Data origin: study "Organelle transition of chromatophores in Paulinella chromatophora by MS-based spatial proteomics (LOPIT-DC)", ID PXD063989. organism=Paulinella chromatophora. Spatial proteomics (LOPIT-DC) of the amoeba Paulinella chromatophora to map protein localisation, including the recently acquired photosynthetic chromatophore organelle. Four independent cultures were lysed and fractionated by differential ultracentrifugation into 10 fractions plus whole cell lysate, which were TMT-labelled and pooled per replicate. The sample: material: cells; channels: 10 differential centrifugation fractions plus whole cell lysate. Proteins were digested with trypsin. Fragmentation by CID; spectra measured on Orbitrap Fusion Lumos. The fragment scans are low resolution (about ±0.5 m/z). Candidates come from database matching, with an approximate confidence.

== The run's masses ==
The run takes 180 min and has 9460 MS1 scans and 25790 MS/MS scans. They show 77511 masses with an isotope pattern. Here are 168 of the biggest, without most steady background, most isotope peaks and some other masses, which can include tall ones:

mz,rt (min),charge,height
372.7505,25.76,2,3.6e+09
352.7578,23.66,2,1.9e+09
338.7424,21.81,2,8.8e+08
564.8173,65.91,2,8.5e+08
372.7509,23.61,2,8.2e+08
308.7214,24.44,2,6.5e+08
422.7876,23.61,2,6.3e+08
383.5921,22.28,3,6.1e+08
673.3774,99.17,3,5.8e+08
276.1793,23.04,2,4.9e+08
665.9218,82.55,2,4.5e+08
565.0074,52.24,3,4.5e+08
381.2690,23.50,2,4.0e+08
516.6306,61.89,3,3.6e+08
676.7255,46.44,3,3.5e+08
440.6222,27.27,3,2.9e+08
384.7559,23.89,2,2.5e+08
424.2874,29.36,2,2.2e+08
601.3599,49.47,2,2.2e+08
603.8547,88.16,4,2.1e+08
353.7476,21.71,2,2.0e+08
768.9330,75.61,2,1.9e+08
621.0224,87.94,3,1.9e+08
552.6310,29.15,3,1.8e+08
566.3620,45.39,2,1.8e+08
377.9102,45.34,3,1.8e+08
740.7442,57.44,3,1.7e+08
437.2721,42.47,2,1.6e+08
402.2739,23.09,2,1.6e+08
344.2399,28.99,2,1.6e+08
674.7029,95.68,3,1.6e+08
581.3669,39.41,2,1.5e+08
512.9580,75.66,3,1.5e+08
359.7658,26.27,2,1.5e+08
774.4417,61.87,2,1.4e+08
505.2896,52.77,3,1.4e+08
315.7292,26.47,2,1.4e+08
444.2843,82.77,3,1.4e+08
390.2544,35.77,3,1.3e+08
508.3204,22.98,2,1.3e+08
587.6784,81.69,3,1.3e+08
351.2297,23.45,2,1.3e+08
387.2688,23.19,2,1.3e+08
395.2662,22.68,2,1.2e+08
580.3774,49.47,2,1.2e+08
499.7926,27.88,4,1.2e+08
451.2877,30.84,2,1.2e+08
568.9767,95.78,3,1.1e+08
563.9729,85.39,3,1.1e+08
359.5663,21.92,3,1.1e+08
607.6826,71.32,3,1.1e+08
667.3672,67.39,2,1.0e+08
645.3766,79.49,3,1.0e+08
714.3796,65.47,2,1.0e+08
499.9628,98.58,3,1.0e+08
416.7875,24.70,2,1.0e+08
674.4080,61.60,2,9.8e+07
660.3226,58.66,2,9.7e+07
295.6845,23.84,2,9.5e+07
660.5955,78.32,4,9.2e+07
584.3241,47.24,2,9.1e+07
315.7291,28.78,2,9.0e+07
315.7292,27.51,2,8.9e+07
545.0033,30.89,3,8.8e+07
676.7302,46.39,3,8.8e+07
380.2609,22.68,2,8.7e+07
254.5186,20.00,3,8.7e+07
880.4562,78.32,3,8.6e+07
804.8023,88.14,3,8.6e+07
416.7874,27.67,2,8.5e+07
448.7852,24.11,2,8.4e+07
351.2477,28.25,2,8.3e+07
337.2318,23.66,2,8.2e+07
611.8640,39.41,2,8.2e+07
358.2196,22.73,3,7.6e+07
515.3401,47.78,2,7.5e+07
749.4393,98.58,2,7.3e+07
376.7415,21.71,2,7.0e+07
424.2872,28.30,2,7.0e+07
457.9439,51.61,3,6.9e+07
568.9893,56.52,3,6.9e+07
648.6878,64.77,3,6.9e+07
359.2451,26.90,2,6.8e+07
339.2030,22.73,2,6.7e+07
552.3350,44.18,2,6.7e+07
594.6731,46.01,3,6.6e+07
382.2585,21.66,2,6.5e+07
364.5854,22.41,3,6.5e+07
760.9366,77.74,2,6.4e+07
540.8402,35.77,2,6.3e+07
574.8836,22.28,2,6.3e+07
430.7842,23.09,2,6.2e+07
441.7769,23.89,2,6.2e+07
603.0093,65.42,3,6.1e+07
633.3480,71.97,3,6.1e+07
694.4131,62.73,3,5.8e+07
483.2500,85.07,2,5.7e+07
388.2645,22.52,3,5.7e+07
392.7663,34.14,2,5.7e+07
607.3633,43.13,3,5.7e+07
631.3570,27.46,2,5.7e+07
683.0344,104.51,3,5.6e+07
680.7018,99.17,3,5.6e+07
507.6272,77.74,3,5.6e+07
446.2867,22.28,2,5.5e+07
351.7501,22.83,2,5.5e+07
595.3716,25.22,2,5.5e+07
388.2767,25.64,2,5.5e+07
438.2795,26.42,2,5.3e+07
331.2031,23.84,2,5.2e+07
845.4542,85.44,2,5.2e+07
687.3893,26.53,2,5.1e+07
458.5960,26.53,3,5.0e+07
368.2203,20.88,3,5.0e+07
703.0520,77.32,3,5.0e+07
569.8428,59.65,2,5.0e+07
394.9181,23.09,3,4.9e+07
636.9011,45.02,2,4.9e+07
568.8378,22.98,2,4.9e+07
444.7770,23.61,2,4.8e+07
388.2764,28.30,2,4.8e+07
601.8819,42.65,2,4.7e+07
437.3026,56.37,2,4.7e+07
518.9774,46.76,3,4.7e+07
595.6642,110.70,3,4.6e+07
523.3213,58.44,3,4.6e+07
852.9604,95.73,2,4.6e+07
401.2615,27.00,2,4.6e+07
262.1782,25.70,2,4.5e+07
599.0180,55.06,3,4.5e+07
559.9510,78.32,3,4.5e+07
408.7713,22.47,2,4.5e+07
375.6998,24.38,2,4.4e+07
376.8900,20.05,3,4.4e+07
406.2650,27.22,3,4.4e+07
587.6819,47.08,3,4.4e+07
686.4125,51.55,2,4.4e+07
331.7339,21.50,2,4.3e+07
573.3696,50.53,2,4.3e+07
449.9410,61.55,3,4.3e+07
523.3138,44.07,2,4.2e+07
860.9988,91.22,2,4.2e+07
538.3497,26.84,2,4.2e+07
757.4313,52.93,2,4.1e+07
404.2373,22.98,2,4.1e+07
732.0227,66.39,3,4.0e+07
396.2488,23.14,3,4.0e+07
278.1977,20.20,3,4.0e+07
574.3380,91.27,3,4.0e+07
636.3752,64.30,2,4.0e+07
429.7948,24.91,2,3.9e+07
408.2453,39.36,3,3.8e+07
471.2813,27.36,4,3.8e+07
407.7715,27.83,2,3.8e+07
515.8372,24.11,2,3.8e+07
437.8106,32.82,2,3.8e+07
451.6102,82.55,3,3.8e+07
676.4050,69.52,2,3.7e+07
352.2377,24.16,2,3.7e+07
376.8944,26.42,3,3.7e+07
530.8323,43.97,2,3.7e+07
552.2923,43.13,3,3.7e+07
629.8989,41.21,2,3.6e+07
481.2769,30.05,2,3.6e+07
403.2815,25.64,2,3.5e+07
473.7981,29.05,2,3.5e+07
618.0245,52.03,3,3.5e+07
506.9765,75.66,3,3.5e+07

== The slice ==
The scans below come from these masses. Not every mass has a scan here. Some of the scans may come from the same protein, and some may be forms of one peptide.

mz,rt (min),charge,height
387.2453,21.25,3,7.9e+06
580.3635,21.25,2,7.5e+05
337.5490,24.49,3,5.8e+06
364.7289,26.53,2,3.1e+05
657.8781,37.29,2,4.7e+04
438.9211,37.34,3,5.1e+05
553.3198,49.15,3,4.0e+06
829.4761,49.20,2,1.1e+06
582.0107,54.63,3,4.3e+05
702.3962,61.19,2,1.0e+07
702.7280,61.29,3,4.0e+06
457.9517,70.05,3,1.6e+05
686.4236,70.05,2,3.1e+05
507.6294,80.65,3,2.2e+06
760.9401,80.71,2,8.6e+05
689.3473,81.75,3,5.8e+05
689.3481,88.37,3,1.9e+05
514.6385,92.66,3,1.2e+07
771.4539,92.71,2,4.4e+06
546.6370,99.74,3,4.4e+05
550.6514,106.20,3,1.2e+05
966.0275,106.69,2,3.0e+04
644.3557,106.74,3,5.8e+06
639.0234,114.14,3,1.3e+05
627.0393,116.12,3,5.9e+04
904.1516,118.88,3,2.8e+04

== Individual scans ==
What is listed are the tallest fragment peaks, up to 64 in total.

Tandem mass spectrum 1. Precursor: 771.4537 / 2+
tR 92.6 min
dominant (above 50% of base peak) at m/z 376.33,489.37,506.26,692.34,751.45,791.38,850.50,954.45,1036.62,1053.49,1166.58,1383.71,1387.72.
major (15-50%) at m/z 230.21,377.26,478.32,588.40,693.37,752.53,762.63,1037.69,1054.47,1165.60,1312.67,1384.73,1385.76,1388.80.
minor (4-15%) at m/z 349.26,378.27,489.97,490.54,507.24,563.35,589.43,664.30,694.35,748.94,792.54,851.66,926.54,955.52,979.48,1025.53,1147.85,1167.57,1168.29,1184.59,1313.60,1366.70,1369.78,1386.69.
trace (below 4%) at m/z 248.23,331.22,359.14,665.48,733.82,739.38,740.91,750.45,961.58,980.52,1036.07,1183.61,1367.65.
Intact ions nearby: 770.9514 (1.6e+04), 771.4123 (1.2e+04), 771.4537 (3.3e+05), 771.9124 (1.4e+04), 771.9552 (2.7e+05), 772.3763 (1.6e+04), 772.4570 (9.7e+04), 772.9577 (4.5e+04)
Labelled peaks: 489.37 -> y2 | 588.40 -> y3 | 751.45 -> y4 | 850.50 -> y5 | 979.48 -> y6 | 1036.62 -> y7 | 1165.60 -> y8 | 506.26 -> b2 | 563.35 -> b3 | 692.34 -> b4 | 791.38 -> b5 | 954.45 -> b6 | 1053.49 -> b7 | 1166.58 -> b8 | 359.14 -> y1-NH3 | 961.58 -> y6-H2O | 349.26 -> a1 | 478.32 -> a2 | 664.30 -> a4 | 926.54 -> a6 | 1025.53 -> a7 | 376.33 -> y1 or y4(2+) | 762.63 -> parent-H2O(2+) | 507.24 -> b2 13C | 589.43 -> y3 13C | 693.37 -> b4 13C | 752.53 -> y4 13C | 792.54 -> b5 13C | 851.66 -> y5 13C | 955.52 -> b6 13C | 980.52 -> y6 13C | 1037.69 -> y7 13C | 1054.47 -> b7 13C | 1167.57 -> b8 13C
Sequence: [TMT6plex]-FEGEVYVLK[TMT6plex]
How sure: very high, 99%
Source protein: Elongation factor Tu (tufA, B1X4W6, Paulinella chromatophora)

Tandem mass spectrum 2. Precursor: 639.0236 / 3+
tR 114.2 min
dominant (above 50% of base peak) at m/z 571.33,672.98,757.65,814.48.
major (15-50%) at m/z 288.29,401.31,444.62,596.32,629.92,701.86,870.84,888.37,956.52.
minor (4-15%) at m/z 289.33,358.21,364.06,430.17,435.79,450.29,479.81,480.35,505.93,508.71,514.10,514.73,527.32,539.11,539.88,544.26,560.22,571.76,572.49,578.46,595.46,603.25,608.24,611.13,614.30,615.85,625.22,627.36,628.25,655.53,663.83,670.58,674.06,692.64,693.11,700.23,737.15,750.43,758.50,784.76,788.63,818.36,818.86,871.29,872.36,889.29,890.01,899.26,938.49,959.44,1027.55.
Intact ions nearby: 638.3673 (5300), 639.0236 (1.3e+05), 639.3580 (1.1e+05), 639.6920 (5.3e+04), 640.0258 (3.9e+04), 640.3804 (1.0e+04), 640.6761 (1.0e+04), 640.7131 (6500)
Labelled peaks: 288.29 -> y2 | 401.31 -> y3 | 670.58 -> y6 | 450.29 -> y8(2+) | 956.52 -> y9 | 1027.55 -> y10 | 608.24 -> y12(2+) | 700.23 -> b4 | 888.37 -> b6 | 959.44 -> b7 | 508.71 -> b8(2+) | 814.48 -> b14(2+) | 870.84 -> b15(2+) | 938.49 -> y9-H2O | 614.30 -> b10-H2O(2+) | 514.10 -> y4 or y10(2+) | 571.33 -> y5 or b3 | 672.98 -> y13(2+) or b11(2+) | 757.65 -> b13(2+) or b5 | 889.29 -> b6 13C
Sequence: [TMT6plex]-LLDEGMAGDNVGLLLR
How sure: very high, 99%
Source protein: Elongation factor Tu (tufA, B1X4W6, Paulinella chromatophora)

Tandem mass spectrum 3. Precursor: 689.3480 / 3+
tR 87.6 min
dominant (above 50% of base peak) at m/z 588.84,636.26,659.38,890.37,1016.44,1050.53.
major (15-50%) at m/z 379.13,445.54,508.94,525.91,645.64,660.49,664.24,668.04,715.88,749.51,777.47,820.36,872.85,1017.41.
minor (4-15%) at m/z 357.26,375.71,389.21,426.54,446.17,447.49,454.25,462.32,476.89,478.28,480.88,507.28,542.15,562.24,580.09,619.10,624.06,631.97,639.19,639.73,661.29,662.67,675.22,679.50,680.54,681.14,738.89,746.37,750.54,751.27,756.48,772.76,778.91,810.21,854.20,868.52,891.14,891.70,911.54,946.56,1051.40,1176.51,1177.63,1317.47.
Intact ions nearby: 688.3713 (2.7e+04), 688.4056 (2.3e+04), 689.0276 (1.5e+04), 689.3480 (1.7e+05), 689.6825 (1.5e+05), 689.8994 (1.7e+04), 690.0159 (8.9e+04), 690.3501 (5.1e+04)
Labelled peaks: 379.13 -> y3 | 636.26 -> y5 | 749.51 -> y6 | 820.36 -> y7 | 1016.44 -> y9 | 508.94 -> y9(2+) | 1176.51 -> y10 | 588.84 -> y10(2+) | 645.64 -> y11(2+) | 478.28 -> b2 | 664.24 -> b4 | 777.47 -> b5 | 890.37 -> b6 | 1050.53 -> b7 | 525.91 -> b7(2+) | 624.06 -> b9(2+) | 1317.47 -> b10 | 659.38 -> b10(2+) | 715.88 -> b11(2+) | 872.85 -> b14(2+) | 946.56 -> b15(2+) | 507.28 -> y4 or a3 | 750.54 -> y6 13C | 1017.41 -> y9 13C | 1051.40 -> b7 13C | 1177.63 -> y10 13C
Sequence: [TMT6plex]-M[Oxidation]TGELIC[Carbamidomethyl]PVAIEQGM[Oxidation]R
How sure: very high, 99%
Source protein: Elongation factor Tu (tufA, B1X4W6, Paulinella chromatophora)

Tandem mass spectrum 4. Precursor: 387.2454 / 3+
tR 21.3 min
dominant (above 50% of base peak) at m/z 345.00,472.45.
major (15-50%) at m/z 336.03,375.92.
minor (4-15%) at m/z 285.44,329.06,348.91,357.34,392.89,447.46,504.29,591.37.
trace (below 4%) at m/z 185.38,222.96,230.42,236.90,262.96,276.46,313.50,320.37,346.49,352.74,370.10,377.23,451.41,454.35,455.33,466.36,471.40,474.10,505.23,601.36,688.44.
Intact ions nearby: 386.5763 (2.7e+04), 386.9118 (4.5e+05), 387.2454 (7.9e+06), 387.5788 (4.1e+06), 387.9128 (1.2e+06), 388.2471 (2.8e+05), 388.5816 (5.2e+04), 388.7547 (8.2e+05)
Labelled peaks: 447.46 -> y2 | 504.29 -> y3 | 591.37 -> y4 | 688.44 -> y5 | 345.00 -> y5(2+) | 472.45 -> b2 | 236.90 -> b2(2+) | 285.44 -> b3(2+) | 329.06 -> b4(2+) | 357.34 -> b5(2+) | 392.89 -> b6(2+) | 336.03 -> y5-H2O(2+) or y5-NH3(2+) | 505.23 -> y3 13C
Sequence: NK[TMT6plex]PSGAK[TMT6plex]
How sure: very high, 98%
Source protein: Ribosomal protein (rpl1, B1X4C8, Paulinella chromatophora)

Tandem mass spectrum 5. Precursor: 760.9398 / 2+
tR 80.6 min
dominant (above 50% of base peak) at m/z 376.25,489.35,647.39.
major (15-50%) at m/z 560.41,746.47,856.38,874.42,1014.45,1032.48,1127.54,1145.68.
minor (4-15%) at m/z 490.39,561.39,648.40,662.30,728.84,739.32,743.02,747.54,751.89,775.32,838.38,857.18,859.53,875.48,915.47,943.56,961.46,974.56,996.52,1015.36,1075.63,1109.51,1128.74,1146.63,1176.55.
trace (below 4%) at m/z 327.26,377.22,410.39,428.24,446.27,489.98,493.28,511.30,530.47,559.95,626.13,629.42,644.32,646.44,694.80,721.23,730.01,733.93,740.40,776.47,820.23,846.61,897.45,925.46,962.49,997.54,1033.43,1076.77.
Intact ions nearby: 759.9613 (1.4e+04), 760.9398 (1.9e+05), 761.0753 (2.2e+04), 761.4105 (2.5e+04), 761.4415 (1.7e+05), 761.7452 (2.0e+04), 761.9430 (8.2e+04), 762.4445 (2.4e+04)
Labelled peaks: 376.25 -> y1 | 489.35 -> y2 | 560.41 -> y3 | 647.39 -> y4 | 746.47 -> y5 | 859.53 -> y6 | 974.56 -> y7 | 1075.63 -> y8 | 1176.55 -> y9 | 446.27 -> b5 | 662.30 -> b7 | 775.32 -> b8 | 874.42 -> b9 | 961.46 -> b10 | 1032.48 -> b11 | 1145.68 -> b12 | 327.26 -> b4-H2O | 428.24 -> b5-H2O | 644.32 -> b7-H2O | 856.38 -> b9-H2O | 943.56 -> b10-H2O | 1014.45 -> b11-H2O | 1127.54 -> b12-H2O | 751.89 -> parent-H2O(2+) | 377.22 -> y1 13C | 561.39 -> y3 13C | 648.40 -> y4 13C | 747.54 -> y5 13C | 776.47 -> b8 13C | 875.48 -> b9 13C | 962.49 -> b10 13C | 1015.36 -> b11-H2O 13C | 1033.43 -> b11 13C | 1076.77 -> y8 13C | 1146.63 -> b12 13C
Sequence: SGTVTTDLVSAIK[TMT6plex]
How sure: very high, 99%
Source protein: Ribosomal protein (rpl1, B1X4C8, Paulinella chromatophora)

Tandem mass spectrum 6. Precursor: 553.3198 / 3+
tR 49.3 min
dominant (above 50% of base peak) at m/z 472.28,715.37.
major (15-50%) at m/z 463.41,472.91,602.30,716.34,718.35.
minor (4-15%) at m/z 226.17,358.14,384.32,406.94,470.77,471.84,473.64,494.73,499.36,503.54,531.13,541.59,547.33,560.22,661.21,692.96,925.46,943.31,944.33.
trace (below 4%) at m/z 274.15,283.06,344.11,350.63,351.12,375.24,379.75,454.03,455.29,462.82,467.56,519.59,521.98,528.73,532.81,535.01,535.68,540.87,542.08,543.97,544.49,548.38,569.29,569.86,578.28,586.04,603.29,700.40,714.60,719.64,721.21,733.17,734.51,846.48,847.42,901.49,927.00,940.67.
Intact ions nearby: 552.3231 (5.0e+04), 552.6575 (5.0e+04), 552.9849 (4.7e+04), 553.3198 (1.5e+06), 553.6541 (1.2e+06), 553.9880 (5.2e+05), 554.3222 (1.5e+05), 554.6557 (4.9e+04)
Labelled peaks: 274.15 -> y2 | 375.24 -> y3 | 560.22 -> y5 | 661.21 -> y6 | 718.35 -> y7 | 846.48 -> y8 | 943.31 -> y9 | 472.28 -> y9(2+) | 528.73 -> y10(2+) | 602.30 -> b4 | 715.37 -> b5 | 470.77 -> b7(2+) | 499.36 -> b8(2+) | 692.96 -> b12(2+) | 925.46 -> y9-H2O | 463.41 -> y9-H2O(2+) | 603.29 -> b4 13C | 716.34 -> b5 13C | 847.42 -> y8 13C | 944.33 -> y9 13C
Sequence: [TMT6plex]-TTVALPQGTGQTVR
How sure: very high, 99%
Source protein: Ribosomal protein (rpl1, B1X4C8, Paulinella chromatophora)

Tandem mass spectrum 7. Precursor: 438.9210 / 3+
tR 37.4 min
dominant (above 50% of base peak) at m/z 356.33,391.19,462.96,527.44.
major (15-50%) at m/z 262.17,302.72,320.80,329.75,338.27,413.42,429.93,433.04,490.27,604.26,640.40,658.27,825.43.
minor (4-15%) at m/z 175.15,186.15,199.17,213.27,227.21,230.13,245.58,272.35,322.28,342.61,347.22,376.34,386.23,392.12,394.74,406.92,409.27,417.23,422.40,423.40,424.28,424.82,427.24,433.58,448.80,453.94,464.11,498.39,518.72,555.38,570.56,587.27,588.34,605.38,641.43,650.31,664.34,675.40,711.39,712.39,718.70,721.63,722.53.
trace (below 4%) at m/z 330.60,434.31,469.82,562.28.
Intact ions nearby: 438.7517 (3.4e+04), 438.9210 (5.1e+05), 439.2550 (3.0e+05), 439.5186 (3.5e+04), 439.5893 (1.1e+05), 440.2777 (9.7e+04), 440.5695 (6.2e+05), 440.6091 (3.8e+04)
Labelled peaks: 175.15 -> y1 | 262.17 -> y2 | 391.19 -> y3 | 490.27 -> y4 | 245.58 -> y4(2+) | 604.26 -> y5 | 302.72 -> y5(2+) | 675.40 -> y6 | 338.27 -> y6(2+) | 394.74 -> y7(2+) | 640.40 -> b6 | 320.80 -> b6(2+) | 711.39 -> b7 | 356.33 -> b7(2+) | 825.43 -> b8 | 413.42 -> b8(2+) | 462.96 -> b9(2+) | 527.44 -> b10(2+) | 587.27 -> y5-NH3 | 658.27 -> y6-NH3 | 433.04 -> parent-H2O(3+) | 392.12 -> y3 13C | 588.34 -> y5-NH3 13C | 605.38 -> y5 13C | 641.43 -> b6 13C | 712.39 -> b7 13C
Sequence: RLSGLLANVESR
How sure: very high, 99%
Source protein: Ribosomal protein (rpl1, B1X4C8, Paulinella chromatophora)

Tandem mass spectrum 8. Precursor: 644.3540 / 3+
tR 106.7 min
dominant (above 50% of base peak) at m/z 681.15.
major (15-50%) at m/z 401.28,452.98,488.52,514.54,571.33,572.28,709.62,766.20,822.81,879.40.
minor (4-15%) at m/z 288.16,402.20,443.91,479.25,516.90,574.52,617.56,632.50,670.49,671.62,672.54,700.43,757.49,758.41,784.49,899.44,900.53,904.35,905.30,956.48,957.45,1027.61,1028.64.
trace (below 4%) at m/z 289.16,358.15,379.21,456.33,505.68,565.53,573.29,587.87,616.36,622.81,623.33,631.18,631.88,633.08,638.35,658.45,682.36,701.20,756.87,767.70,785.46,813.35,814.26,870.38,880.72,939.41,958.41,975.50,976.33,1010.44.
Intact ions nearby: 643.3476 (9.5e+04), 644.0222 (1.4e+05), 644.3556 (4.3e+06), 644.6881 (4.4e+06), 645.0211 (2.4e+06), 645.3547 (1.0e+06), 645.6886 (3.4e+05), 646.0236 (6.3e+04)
Against scan 2, the neutral mass is about 15.99 Da heavier. Recurring here: scan 2's b4, y2, y3, y6, y9 and y10. Moved by the same mass, divided by the ion's charge: that scan's b6 to 904.35, b7 to 975.50, b8(2+) to 516.90, b14(2+) to 822.81.
Labelled peaks: 288.16 -> y2 | 401.28 -> y3 | 670.49 -> y6 | 784.49 -> y7 | 899.44 -> y8 | 956.48 -> y9 | 1027.61 -> y10 | 587.87 -> y11(2+) | 456.33 -> b2 | 700.43 -> b4 | 757.49 -> b5 | 904.35 -> b6 | 452.98 -> b6(2+) | 975.50 -> b7 | 488.52 -> b7(2+) | 516.90 -> b8(2+) | 709.62 -> b12(2+) | 766.20 -> b13(2+) | 822.81 -> b14(2+) | 879.40 -> b15(2+) | 514.54 -> y10(2+) or y4 | 571.33 -> y5 or b3 | 681.15 -> y13(2+) or b11(2+) | 402.20 -> y3 13C | 758.41 -> b5 13C | 785.46 -> y7 13C | 976.33 -> b7 13C | 1028.64 -> y10 13C
Sequence: [TMT6plex]-LLDEGM[Oxidation]AGDNVGLLLR
How sure: very high, 99%
Source protein: Elongation factor Tu (tufA, B1X4W6, Paulinella chromatophora)

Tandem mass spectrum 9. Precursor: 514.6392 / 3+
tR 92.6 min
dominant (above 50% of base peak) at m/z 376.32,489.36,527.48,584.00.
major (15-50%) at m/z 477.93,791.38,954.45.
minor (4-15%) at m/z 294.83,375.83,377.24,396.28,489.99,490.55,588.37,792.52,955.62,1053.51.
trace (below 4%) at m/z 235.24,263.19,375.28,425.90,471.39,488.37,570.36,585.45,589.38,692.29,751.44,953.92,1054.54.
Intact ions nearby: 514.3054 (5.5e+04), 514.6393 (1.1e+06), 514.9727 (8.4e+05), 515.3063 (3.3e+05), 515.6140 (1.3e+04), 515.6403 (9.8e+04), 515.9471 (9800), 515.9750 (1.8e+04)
Same neutral mass as scan 1, at another charge and at about the same time. Recurring here: that scan's b4, b5, b6, b7, y2, y3 and y4.
Labelled peaks: 489.36 -> y2 | 588.37 -> y3 | 294.83 -> y3(2+) | 751.44 -> y4 | 692.29 -> b4 | 791.38 -> b5 | 396.28 -> b5(2+) | 954.45 -> b6 | 477.93 -> b6(2+) | 1053.51 -> b7 | 527.48 -> b7(2+) | 584.00 -> b8(2+) | 570.36 -> y3-H2O | 488.37 -> b2-H2O | 376.32 -> y1 or y4(2+) | 589.38 -> y3 13C | 792.52 -> b5 13C | 955.62 -> b6 13C | 1054.54 -> b7 13C
Sequence: [TMT6plex]-FEGEVYVLK[TMT6plex]
How sure: very high, 99%
Source protein: Elongation factor Tu (tufA, B1X4W6, Paulinella chromatophora)

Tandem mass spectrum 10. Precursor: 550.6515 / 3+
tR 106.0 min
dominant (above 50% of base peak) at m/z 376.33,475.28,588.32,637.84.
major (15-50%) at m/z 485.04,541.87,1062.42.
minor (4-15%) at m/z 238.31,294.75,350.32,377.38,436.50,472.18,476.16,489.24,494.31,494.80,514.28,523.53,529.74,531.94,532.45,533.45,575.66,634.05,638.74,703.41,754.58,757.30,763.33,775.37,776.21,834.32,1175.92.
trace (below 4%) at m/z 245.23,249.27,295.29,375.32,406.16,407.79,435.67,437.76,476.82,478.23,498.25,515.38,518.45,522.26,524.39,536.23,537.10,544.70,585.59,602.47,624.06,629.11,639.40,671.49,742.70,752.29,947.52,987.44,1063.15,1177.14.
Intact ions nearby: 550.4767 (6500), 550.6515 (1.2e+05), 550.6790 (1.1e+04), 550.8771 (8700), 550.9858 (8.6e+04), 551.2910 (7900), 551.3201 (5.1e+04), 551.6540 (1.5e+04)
Labelled peaks: 376.33 -> y1 | 475.28 -> y2 | 703.41 -> y4 | 763.33 -> b6 | 834.32 -> b7 | 947.52 -> b8 | 1062.42 -> b9 | 637.84 -> b11(2+) | 406.16 -> b3-H2O | 588.32 -> y3 or b10(2+) | 377.38 -> y1 13C | 476.16 -> y2 13C
Sequence: LYM[Oxidation]PIEALDLVK[TMT6plex]
How sure: very high, 99%
Source protein: Ribosomal protein (rpl1, B1X4C8, Paulinella chromatophora)

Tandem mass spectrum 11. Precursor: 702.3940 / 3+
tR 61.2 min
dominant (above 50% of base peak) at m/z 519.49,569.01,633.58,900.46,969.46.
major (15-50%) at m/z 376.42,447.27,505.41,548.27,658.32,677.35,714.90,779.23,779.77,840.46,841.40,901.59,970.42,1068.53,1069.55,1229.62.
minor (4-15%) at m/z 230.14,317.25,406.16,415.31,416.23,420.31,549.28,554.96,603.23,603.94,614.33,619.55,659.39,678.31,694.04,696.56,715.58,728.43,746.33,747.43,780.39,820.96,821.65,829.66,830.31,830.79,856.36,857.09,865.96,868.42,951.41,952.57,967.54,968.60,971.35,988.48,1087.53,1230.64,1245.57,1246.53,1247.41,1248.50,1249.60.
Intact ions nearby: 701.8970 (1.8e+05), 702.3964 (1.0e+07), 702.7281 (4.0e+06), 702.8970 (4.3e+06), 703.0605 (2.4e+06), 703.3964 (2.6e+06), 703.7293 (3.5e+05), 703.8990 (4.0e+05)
Labelled peaks: 447.27 -> y2 | 548.27 -> y3 | 677.35 -> y4 | 840.46 -> y5 | 969.46 -> y6 | 1068.53 -> y7 | 603.23 -> y8(2+) | 746.33 -> y11(2+) | 614.33 -> b4 | 728.43 -> b5 | 415.31 -> b6(2+) | 900.46 -> b7 | 519.49 -> b8(2+) | 569.01 -> b9(2+) | 633.58 -> b10(2+) | 714.90 -> b11(2+) | 779.77 -> b12(2+) | 830.31 -> b13(2+) | 951.41 -> y6-H2O | 820.96 -> b13-H2O(2+) | 856.36 -> b14-H2O(2+) | 696.56 -> parent-H2O(3+) | 549.28 -> y3 13C | 678.31 -> y4 13C | 841.40 -> y5 13C | 901.59 -> b7 13C | 952.57 -> y6-H2O 13C | 970.42 -> y6 13C
Sequence: [TMT6plex]-GITINTAHVEYETAK[TMT6plex]
How sure: very high, 99%
Source protein: Elongation factor Tu (tufA, B1X4W6, Paulinella chromatophora)

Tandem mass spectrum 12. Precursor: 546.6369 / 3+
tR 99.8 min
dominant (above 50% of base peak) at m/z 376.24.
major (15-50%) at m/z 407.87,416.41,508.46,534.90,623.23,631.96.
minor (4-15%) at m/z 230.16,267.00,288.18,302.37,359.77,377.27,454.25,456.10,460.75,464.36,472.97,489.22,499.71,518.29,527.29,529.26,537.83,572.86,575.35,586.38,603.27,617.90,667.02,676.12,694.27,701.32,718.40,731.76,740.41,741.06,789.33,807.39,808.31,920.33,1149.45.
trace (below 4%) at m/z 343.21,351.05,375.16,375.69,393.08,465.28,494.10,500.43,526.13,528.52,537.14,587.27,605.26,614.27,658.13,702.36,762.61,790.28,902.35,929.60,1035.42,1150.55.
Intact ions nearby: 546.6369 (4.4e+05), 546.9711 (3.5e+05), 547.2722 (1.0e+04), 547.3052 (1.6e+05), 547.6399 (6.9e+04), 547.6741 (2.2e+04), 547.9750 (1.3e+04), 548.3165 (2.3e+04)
Labelled peaks: 376.24 -> y1 | 489.22 -> y2 | 718.40 -> y4 | 359.77 -> y4(2+) | 416.41 -> y5(2+) | 472.97 -> y6(2+) | 508.46 -> y7(2+) | 572.86 -> y8(2+) | 667.02 -> y10(2+) | 740.41 -> y11(2+) | 393.08 -> b4 | 494.10 -> b5 | 623.23 -> b6 | 694.27 -> b7 | 807.39 -> b8 | 460.75 -> b9(2+) | 1035.42 -> b10 | 518.29 -> b10(2+) | 1149.45 -> b11 | 575.35 -> b11(2+) | 631.96 -> b12(2+) | 586.38 -> y3-NH3 | 288.18 -> b3-H2O | 375.16 -> b4-H2O | 605.26 -> b6-H2O | 789.33 -> b8-H2O | 377.27 -> y1 13C | 790.28 -> b8-H2O 13C | 808.31 -> b8 13C | 1150.55 -> b11 13C
Sequence: ASFSTEALLDNLK[TMT6plex]
How sure: very high, 99%
Source protein: Ribosomal protein (rpl1, B1X4C8, Paulinella chromatophora)

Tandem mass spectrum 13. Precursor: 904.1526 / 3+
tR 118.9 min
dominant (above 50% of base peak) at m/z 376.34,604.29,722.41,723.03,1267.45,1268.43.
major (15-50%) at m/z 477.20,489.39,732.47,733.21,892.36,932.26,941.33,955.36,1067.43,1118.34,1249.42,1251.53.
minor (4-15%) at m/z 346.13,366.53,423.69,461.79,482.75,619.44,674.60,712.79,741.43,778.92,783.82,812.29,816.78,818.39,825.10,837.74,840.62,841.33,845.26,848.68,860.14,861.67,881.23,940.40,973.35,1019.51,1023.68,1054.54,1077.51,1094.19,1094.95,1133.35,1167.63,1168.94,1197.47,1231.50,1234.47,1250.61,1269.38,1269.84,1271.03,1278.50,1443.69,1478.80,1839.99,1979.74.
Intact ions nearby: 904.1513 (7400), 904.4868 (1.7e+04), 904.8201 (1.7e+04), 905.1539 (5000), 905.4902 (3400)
Labelled peaks: 376.34 -> y1 | 489.39 -> y2 | 604.29 -> y3 | 732.47 -> y4 | 845.26 -> y5 | 932.26 -> y6 | 1019.51 -> y7 | 1118.34 -> y8 | 1443.69 -> y11 | 722.41 -> y11(2+) | 778.92 -> y12(2+) | 973.35 -> y16(2+) | 1023.68 -> y17(2+) | 477.20 -> b4 | 1067.43 -> b10 | 1267.45 -> b12 | 346.13 -> b3-H2O
Sequence: SLYITSTM[Oxidation]GPSIPIDVSSLQDIK[TMT6plex]
How sure: very high, 99%
Source protein: Ribosomal protein (rpl1, B1X4C8, Paulinella chromatophora)

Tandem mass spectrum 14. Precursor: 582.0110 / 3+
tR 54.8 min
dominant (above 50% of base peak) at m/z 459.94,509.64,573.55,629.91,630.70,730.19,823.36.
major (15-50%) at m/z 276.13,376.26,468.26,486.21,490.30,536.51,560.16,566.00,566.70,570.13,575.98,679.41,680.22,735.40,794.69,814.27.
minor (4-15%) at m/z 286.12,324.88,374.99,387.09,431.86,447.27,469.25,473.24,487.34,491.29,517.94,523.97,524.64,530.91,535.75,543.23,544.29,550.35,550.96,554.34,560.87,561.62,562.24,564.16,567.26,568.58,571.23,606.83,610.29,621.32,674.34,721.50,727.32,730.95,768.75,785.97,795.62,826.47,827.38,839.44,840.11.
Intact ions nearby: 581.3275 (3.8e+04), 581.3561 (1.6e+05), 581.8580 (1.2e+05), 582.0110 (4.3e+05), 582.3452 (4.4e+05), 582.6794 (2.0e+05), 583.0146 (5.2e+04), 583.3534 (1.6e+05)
Labelled peaks: 276.13 -> y2 | 374.99 -> y4(2+) | 459.94 -> y6(2+) | 509.64 -> y7(2+) | 566.00 -> y8(2+) | 629.91 -> y9(2+) | 679.41 -> y10(2+) | 730.19 -> y11(2+) | 794.69 -> y12(2+) | 823.36 -> y13(2+) | 286.12 -> b3 | 387.09 -> b4 | 486.21 -> b5 | 727.32 -> b7 | 826.47 -> b8 | 735.40 -> b12(2+) | 468.26 -> b5-H2O | 575.98 -> parent-H2O(3+) | 469.25 -> b5-H2O 13C | 827.38 -> b8 13C
Sequence: VGETVQIVGIK[TMT6plex]DTR
How sure: very high, 99%
Source protein: Elongation factor Tu (tufA, B1X4W6, Paulinella chromatophora)

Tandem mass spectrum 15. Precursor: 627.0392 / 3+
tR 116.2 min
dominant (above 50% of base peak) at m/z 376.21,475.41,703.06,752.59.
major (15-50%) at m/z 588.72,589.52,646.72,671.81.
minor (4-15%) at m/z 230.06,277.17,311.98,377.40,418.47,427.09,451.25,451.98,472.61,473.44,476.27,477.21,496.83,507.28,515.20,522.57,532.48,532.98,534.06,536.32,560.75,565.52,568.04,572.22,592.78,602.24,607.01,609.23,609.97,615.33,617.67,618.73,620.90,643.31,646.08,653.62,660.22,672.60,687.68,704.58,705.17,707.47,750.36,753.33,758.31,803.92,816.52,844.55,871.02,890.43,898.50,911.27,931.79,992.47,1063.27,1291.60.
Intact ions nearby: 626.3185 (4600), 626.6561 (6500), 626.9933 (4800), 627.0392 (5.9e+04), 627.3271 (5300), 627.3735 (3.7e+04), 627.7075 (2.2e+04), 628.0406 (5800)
Against scan 10, the neutral mass is about 229.16 Da heavier. Recurring here: scan 10's y1 and y2. Moved by the same mass, divided by the ion's charge: scan 10's b6 to 992.47, b9 to 1291.60, b11(2+) to 752.59.
Labelled peaks: 376.21 -> y1 | 475.41 -> y2 | 816.52 -> y5 | 565.52 -> y8(2+) | 687.68 -> y10(2+) | 750.36 -> b4 | 992.47 -> b6 | 496.83 -> b6(2+) | 532.48 -> b7(2+) | 588.72 -> b8(2+) | 1291.60 -> b9 | 646.72 -> b9(2+) | 703.06 -> b10(2+) | 752.59 -> b11(2+) | 377.40 -> y1 13C | 476.27 -> y2 13C
Sequence: [TMT6plex]-LYM[Oxidation]PIEALDLVK[TMT6plex]
How sure: very high, 98%
Source protein: Ribosomal protein (rpl1, B1X4C8, Paulinella chromatophora)

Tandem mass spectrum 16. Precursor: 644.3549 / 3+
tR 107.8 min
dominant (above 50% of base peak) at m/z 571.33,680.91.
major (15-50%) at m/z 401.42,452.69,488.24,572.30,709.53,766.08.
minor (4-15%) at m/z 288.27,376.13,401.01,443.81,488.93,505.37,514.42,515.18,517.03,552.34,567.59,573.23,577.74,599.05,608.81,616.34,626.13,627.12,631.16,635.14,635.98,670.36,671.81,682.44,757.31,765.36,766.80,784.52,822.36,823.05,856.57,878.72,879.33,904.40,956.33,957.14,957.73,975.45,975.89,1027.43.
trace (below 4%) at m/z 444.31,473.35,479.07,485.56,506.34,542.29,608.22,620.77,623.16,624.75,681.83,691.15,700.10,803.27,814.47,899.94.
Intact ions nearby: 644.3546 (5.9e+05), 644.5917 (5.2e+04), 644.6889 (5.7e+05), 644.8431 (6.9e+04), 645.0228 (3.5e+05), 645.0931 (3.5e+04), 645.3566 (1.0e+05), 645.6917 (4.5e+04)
The same precursor as scan 8. The peaks in common include that scan's b14(2+), b15(2+), y2, y3, y6, y7, y9 and y10.
Labelled peaks: 288.27 -> y2 | 401.42 -> y3 | 670.36 -> y6 | 784.52 -> y7 | 956.33 -> y9 | 1027.43 -> y10 | 616.34 -> y12(2+) | 757.31 -> b5 | 904.40 -> b6 | 452.69 -> b6(2+) | 975.45 -> b7 | 488.24 -> b7(2+) | 517.03 -> b8(2+) | 709.53 -> b12(2+) | 766.08 -> b13(2+) | 822.36 -> b14(2+) | 879.33 -> b15(2+) | 505.37 -> y10-H2O(2+) | 682.44 -> b4-H2O | 514.42 -> y4 or y10(2+) | 571.33 -> y5 or b3 | 671.81 -> b11-H2O(2+) or y13-H2O(2+) | 680.91 -> y13(2+) or b11(2+)
Sequence: [TMT6plex]-LLDEGM[Oxidation]AGDNVGLLLR
How sure: very high, 99%
Source protein: Elongation factor Tu (tufA, B1X4W6, Paulinella chromatophora)

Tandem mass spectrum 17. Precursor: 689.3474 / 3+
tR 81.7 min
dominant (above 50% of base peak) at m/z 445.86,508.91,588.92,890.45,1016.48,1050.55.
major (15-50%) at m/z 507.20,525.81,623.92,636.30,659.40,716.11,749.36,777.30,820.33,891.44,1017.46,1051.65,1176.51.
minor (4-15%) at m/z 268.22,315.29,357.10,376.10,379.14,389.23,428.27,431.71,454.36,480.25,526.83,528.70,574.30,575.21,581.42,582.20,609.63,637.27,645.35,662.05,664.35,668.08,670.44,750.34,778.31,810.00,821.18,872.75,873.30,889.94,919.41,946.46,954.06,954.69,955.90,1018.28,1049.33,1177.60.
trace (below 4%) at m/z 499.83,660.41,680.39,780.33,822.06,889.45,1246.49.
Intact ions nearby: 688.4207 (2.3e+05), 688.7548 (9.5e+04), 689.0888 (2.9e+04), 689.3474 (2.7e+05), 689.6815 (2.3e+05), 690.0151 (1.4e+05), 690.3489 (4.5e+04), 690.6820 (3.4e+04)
Same precursor as scan 3, but 6 min earlier. The peaks in common include that scan's y5, y6, y7, y9, y9(2+), y10, y10(2+) and y11(2+).
Labelled peaks: 379.14 -> y3 | 507.20 -> y4 | 636.30 -> y5 | 749.36 -> y6 | 820.33 -> y7 | 919.41 -> y8 | 1016.48 -> y9 | 508.91 -> y9(2+) | 1176.51 -> y10 | 588.92 -> y10(2+) | 645.35 -> y11(2+) | 664.35 -> b4 | 777.30 -> b5 | 389.23 -> b5(2+) | 890.45 -> b6 | 445.86 -> b6(2+) | 1050.55 -> b7 | 525.81 -> b7(2+) | 574.30 -> b8(2+) | 1246.49 -> b9 | 623.92 -> b9(2+) | 659.40 -> b10(2+) | 716.11 -> b11(2+) | 780.33 -> b12(2+) | 946.46 -> b15(2+) | 499.83 -> y9-H2O(2+) | 637.27 -> y5 13C | 750.34 -> y6 13C | 778.31 -> b5 13C | 821.18 -> y7 13C | 891.44 -> b6 13C | 1017.46 -> y9 13C | 1051.65 -> b7 13C | 1177.60 -> y10 13C
Sequence: [TMT6plex]-M[Oxidation]TGELIC[Carbamidomethyl]PVAIEQGM[Oxidation]R
How sure: very high, 99%
Source protein: Elongation factor Tu (tufA, B1X4W6, Paulinella chromatophora)

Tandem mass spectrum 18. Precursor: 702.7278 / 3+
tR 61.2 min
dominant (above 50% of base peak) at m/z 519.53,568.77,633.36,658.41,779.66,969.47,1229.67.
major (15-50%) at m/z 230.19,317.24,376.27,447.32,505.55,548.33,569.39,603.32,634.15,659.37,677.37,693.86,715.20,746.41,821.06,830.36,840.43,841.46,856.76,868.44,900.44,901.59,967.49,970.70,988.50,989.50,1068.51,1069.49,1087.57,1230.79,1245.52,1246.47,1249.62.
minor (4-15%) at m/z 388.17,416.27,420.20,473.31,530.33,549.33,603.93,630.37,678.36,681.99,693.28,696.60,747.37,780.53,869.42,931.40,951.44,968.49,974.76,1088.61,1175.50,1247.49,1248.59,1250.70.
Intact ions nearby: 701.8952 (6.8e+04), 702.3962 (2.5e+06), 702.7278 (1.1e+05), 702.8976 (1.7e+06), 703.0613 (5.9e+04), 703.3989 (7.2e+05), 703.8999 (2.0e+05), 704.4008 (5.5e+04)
Labelled peaks: 376.27 -> y1 | 447.32 -> y2 | 548.33 -> y3 | 677.37 -> y4 | 840.43 -> y5 | 969.47 -> y6 | 1068.51 -> y7 | 603.32 -> y8(2+) | 746.41 -> y11(2+) | 900.44 -> b7 | 519.53 -> b8(2+) | 568.77 -> b9(2+) | 633.36 -> b10(2+) | 715.20 -> b11(2+) | 779.66 -> b12(2+) | 830.36 -> b13(2+) | 530.33 -> y3-H2O | 951.44 -> y6-H2O | 821.06 -> b13-H2O(2+) | 473.31 -> a3 | 696.60 -> parent-H2O(3+) | 549.33 -> y3 13C | 678.36 -> y4 13C | 841.46 -> y5 13C | 901.59 -> b7 13C
Sequence: [TMT6plex]-GITINTAHVEYETAK[TMT6plex] at M+1
How sure: very high, 99%
Source protein: Elongation factor Tu (tufA, B1X4W6, Paulinella chromatophora)

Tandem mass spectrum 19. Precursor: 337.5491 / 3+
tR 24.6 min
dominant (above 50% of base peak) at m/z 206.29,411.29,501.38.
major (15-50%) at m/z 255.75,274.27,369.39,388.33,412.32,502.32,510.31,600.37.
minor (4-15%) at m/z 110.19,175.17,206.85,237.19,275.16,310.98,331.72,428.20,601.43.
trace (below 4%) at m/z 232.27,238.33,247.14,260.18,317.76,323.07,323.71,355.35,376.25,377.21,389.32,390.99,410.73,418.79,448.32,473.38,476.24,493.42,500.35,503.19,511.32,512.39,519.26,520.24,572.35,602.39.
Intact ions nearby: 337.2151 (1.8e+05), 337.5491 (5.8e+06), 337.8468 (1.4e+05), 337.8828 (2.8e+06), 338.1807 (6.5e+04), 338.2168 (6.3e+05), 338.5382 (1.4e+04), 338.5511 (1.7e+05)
Labelled peaks: 175.17 -> y1 | 274.27 -> y2 | 411.29 -> y3 | 206.29 -> y3(2+) | 510.31 -> y4 | 255.75 -> y4(2+) | 388.33 -> b2 | 501.38 -> b3 | 600.37 -> b4 | 369.39 -> b5(2+) | 473.38 -> a3 | 110.19 -> imm(H) | 389.32 -> b2 13C | 412.32 -> y3 13C | 502.32 -> b3 13C | 511.32 -> y4 13C | 601.43 -> b4 13C
Sequence: [TMT6plex]-TGIVHVR
How sure: very high, 98%
Source protein: Ribosomal protein (rpl1, B1X4C8, Paulinella chromatophora)

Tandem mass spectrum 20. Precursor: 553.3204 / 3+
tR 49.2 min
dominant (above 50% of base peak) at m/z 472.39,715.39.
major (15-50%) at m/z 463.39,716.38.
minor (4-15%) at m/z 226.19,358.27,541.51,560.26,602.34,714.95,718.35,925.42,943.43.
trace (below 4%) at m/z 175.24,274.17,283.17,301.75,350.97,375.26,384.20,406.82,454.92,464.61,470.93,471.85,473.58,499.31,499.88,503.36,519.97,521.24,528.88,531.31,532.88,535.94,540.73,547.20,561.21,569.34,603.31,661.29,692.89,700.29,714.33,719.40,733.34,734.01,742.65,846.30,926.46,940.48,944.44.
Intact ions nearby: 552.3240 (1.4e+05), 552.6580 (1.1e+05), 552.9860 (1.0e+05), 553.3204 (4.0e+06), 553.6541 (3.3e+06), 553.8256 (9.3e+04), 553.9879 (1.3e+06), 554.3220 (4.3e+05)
The same precursor as scan 6 and at about the same time. The peaks in common include scan 6's b12(2+), y2, y5, y6, y7, y9, y9(2+) and y10(2+).
Labelled peaks: 274.17 -> y2 | 560.26 -> y5 | 661.29 -> y6 | 718.35 -> y7 | 943.43 -> y9 | 472.39 -> y9(2+) | 528.88 -> y10(2+) | 602.34 -> b4 | 715.39 -> b5 | 940.48 -> b7 | 470.93 -> b7(2+) | 499.31 -> b8(2+) | 692.89 -> b12(2+) | 700.29 -> y7-H2O | 925.42 -> y9-H2O | 463.39 -> y9-H2O(2+) | 733.34 -> b13-H2O(2+) | 561.21 -> y5 13C | 603.31 -> b4 13C | 716.38 -> b5 13C | 719.40 -> y7 13C | 944.44 -> y9 13C
Sequence: [TMT6plex]-TTVALPQGTGQTVR
How sure: very high, 99%
Source protein: Ribosomal protein (rpl1, B1X4C8, Paulinella chromatophora)

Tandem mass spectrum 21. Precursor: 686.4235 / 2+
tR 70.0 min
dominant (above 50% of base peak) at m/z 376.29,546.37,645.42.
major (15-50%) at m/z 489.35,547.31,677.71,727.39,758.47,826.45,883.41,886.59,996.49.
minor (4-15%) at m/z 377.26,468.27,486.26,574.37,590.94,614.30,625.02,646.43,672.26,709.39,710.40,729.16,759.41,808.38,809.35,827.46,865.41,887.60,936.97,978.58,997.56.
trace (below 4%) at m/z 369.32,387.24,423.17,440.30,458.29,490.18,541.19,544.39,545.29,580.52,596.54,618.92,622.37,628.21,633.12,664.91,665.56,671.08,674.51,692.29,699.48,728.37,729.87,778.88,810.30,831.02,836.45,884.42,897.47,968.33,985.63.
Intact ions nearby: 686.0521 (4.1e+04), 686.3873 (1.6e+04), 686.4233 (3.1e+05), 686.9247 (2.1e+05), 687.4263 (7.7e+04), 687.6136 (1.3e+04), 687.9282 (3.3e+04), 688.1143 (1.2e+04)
Relative to scan 14, the neutral mass is about 372.18 Da lighter. The peaks in common include scan 14's b4, b5, b7 and b8.
Labelled peaks: 376.29 -> y1 | 489.35 -> y2 | 546.37 -> y3 | 645.42 -> y4 | 758.47 -> y5 | 886.59 -> y6 | 985.63 -> y7 | 387.24 -> b4 | 486.26 -> b5 | 614.30 -> b6 | 727.39 -> b7 | 826.45 -> b8 | 883.41 -> b9 | 996.49 -> b10 | 468.27 -> b5-H2O | 709.39 -> b7-H2O | 808.38 -> b8-H2O | 865.41 -> b9-H2O | 978.58 -> b10-H2O | 458.29 -> a5 | 677.71 -> parent-H2O(2+) | 377.26 -> y1 13C | 490.18 -> y2 13C | 547.31 -> y3 13C | 646.43 -> y4 13C | 728.37 -> b7 13C | 759.41 -> y5 13C | 827.46 -> b8 13C | 884.42 -> b9 13C | 887.60 -> y6 13C | 997.56 -> b10 13C
Sequence: VGETVQIVGIK[TMT6plex]
How sure: very high, 99%
Source protein: Elongation factor Tu (tufA, B1X4W6, Paulinella chromatophora)

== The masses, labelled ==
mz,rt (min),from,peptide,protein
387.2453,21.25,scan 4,NK[TMT6plex]PSGAK[TMT6plex],rpl1
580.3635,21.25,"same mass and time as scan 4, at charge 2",NK[TMT6plex]PSGAK[TMT6plex],rpl1
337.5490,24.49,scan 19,[TMT6plex]-TGIVHVR,rpl1
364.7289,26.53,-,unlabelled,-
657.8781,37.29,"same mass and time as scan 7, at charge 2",RLSGLLANVESR,rpl1
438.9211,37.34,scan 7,RLSGLLANVESR,rpl1
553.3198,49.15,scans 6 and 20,[TMT6plex]-TTVALPQGTGQTVR,rpl1
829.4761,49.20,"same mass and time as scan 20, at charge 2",[TMT6plex]-TTVALPQGTGQTVR,rpl1
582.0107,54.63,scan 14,VGETVQIVGIK[TMT6plex]DTR,tufA
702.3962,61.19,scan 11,[TMT6plex]-GITINTAHVEYETAK[TMT6plex],tufA
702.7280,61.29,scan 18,[TMT6plex]-GITINTAHVEYETAK[TMT6plex] at M+1,tufA
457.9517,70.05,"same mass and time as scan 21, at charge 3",VGETVQIVGIK[TMT6plex],tufA
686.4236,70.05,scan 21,VGETVQIVGIK[TMT6plex],tufA
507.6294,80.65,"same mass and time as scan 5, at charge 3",SGTVTTDLVSAIK[TMT6plex],rpl1
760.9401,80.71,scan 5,SGTVTTDLVSAIK[TMT6plex],rpl1
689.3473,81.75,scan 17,[TMT6plex]-M[Oxidation]TGELIC[Carbamidomethyl]PVAIEQGM[Oxidation]R,tufA
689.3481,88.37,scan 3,[TMT6plex]-M[Oxidation]TGELIC[Carbamidomethyl]PVAIEQGM[Oxidation]R,tufA
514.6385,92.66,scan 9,[TMT6plex]-FEGEVYVLK[TMT6plex],tufA
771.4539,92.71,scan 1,[TMT6plex]-FEGEVYVLK[TMT6plex],tufA
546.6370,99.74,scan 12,ASFSTEALLDNLK[TMT6plex],rpl1
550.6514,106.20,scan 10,LYM[Oxidation]PIEALDLVK[TMT6plex],rpl1
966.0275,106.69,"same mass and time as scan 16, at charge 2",[TMT6plex]-LLDEGM[Oxidation]AGDNVGLLLR,tufA
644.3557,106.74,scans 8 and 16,[TMT6plex]-LLDEGM[Oxidation]AGDNVGLLLR,tufA
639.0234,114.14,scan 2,[TMT6plex]-LLDEGMAGDNVGLLLR,tufA
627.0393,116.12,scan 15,[TMT6plex]-LYM[Oxidation]PIEALDLVK[TMT6plex],rpl1
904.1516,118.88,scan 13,SLYITSTM[Oxidation]GPSIPIDVSSLQDIK[TMT6plex],rpl1

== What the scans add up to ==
- Scans 1, 2, 3, 8, 9, 11, 14, 16, 17, 18 and 21: 6 peptides of Elongation factor Tu (tufA, B1X4W6, Paulinella chromatophora). These scans cover residues 60-74, 249-262, 275-290, 315-323 and 374-389 of its 409 residues.
- Scans 4, 5, 6, 7, 10, 12, 13, 15, 19 and 20: 8 peptides of Ribosomal protein (rpl1, B1X4C8, Paulinella chromatophora). These scans cover residues 7-30, 60-73, 141-153, 167-173, 177-189, 198-204 and 210-232 of its 235 residues.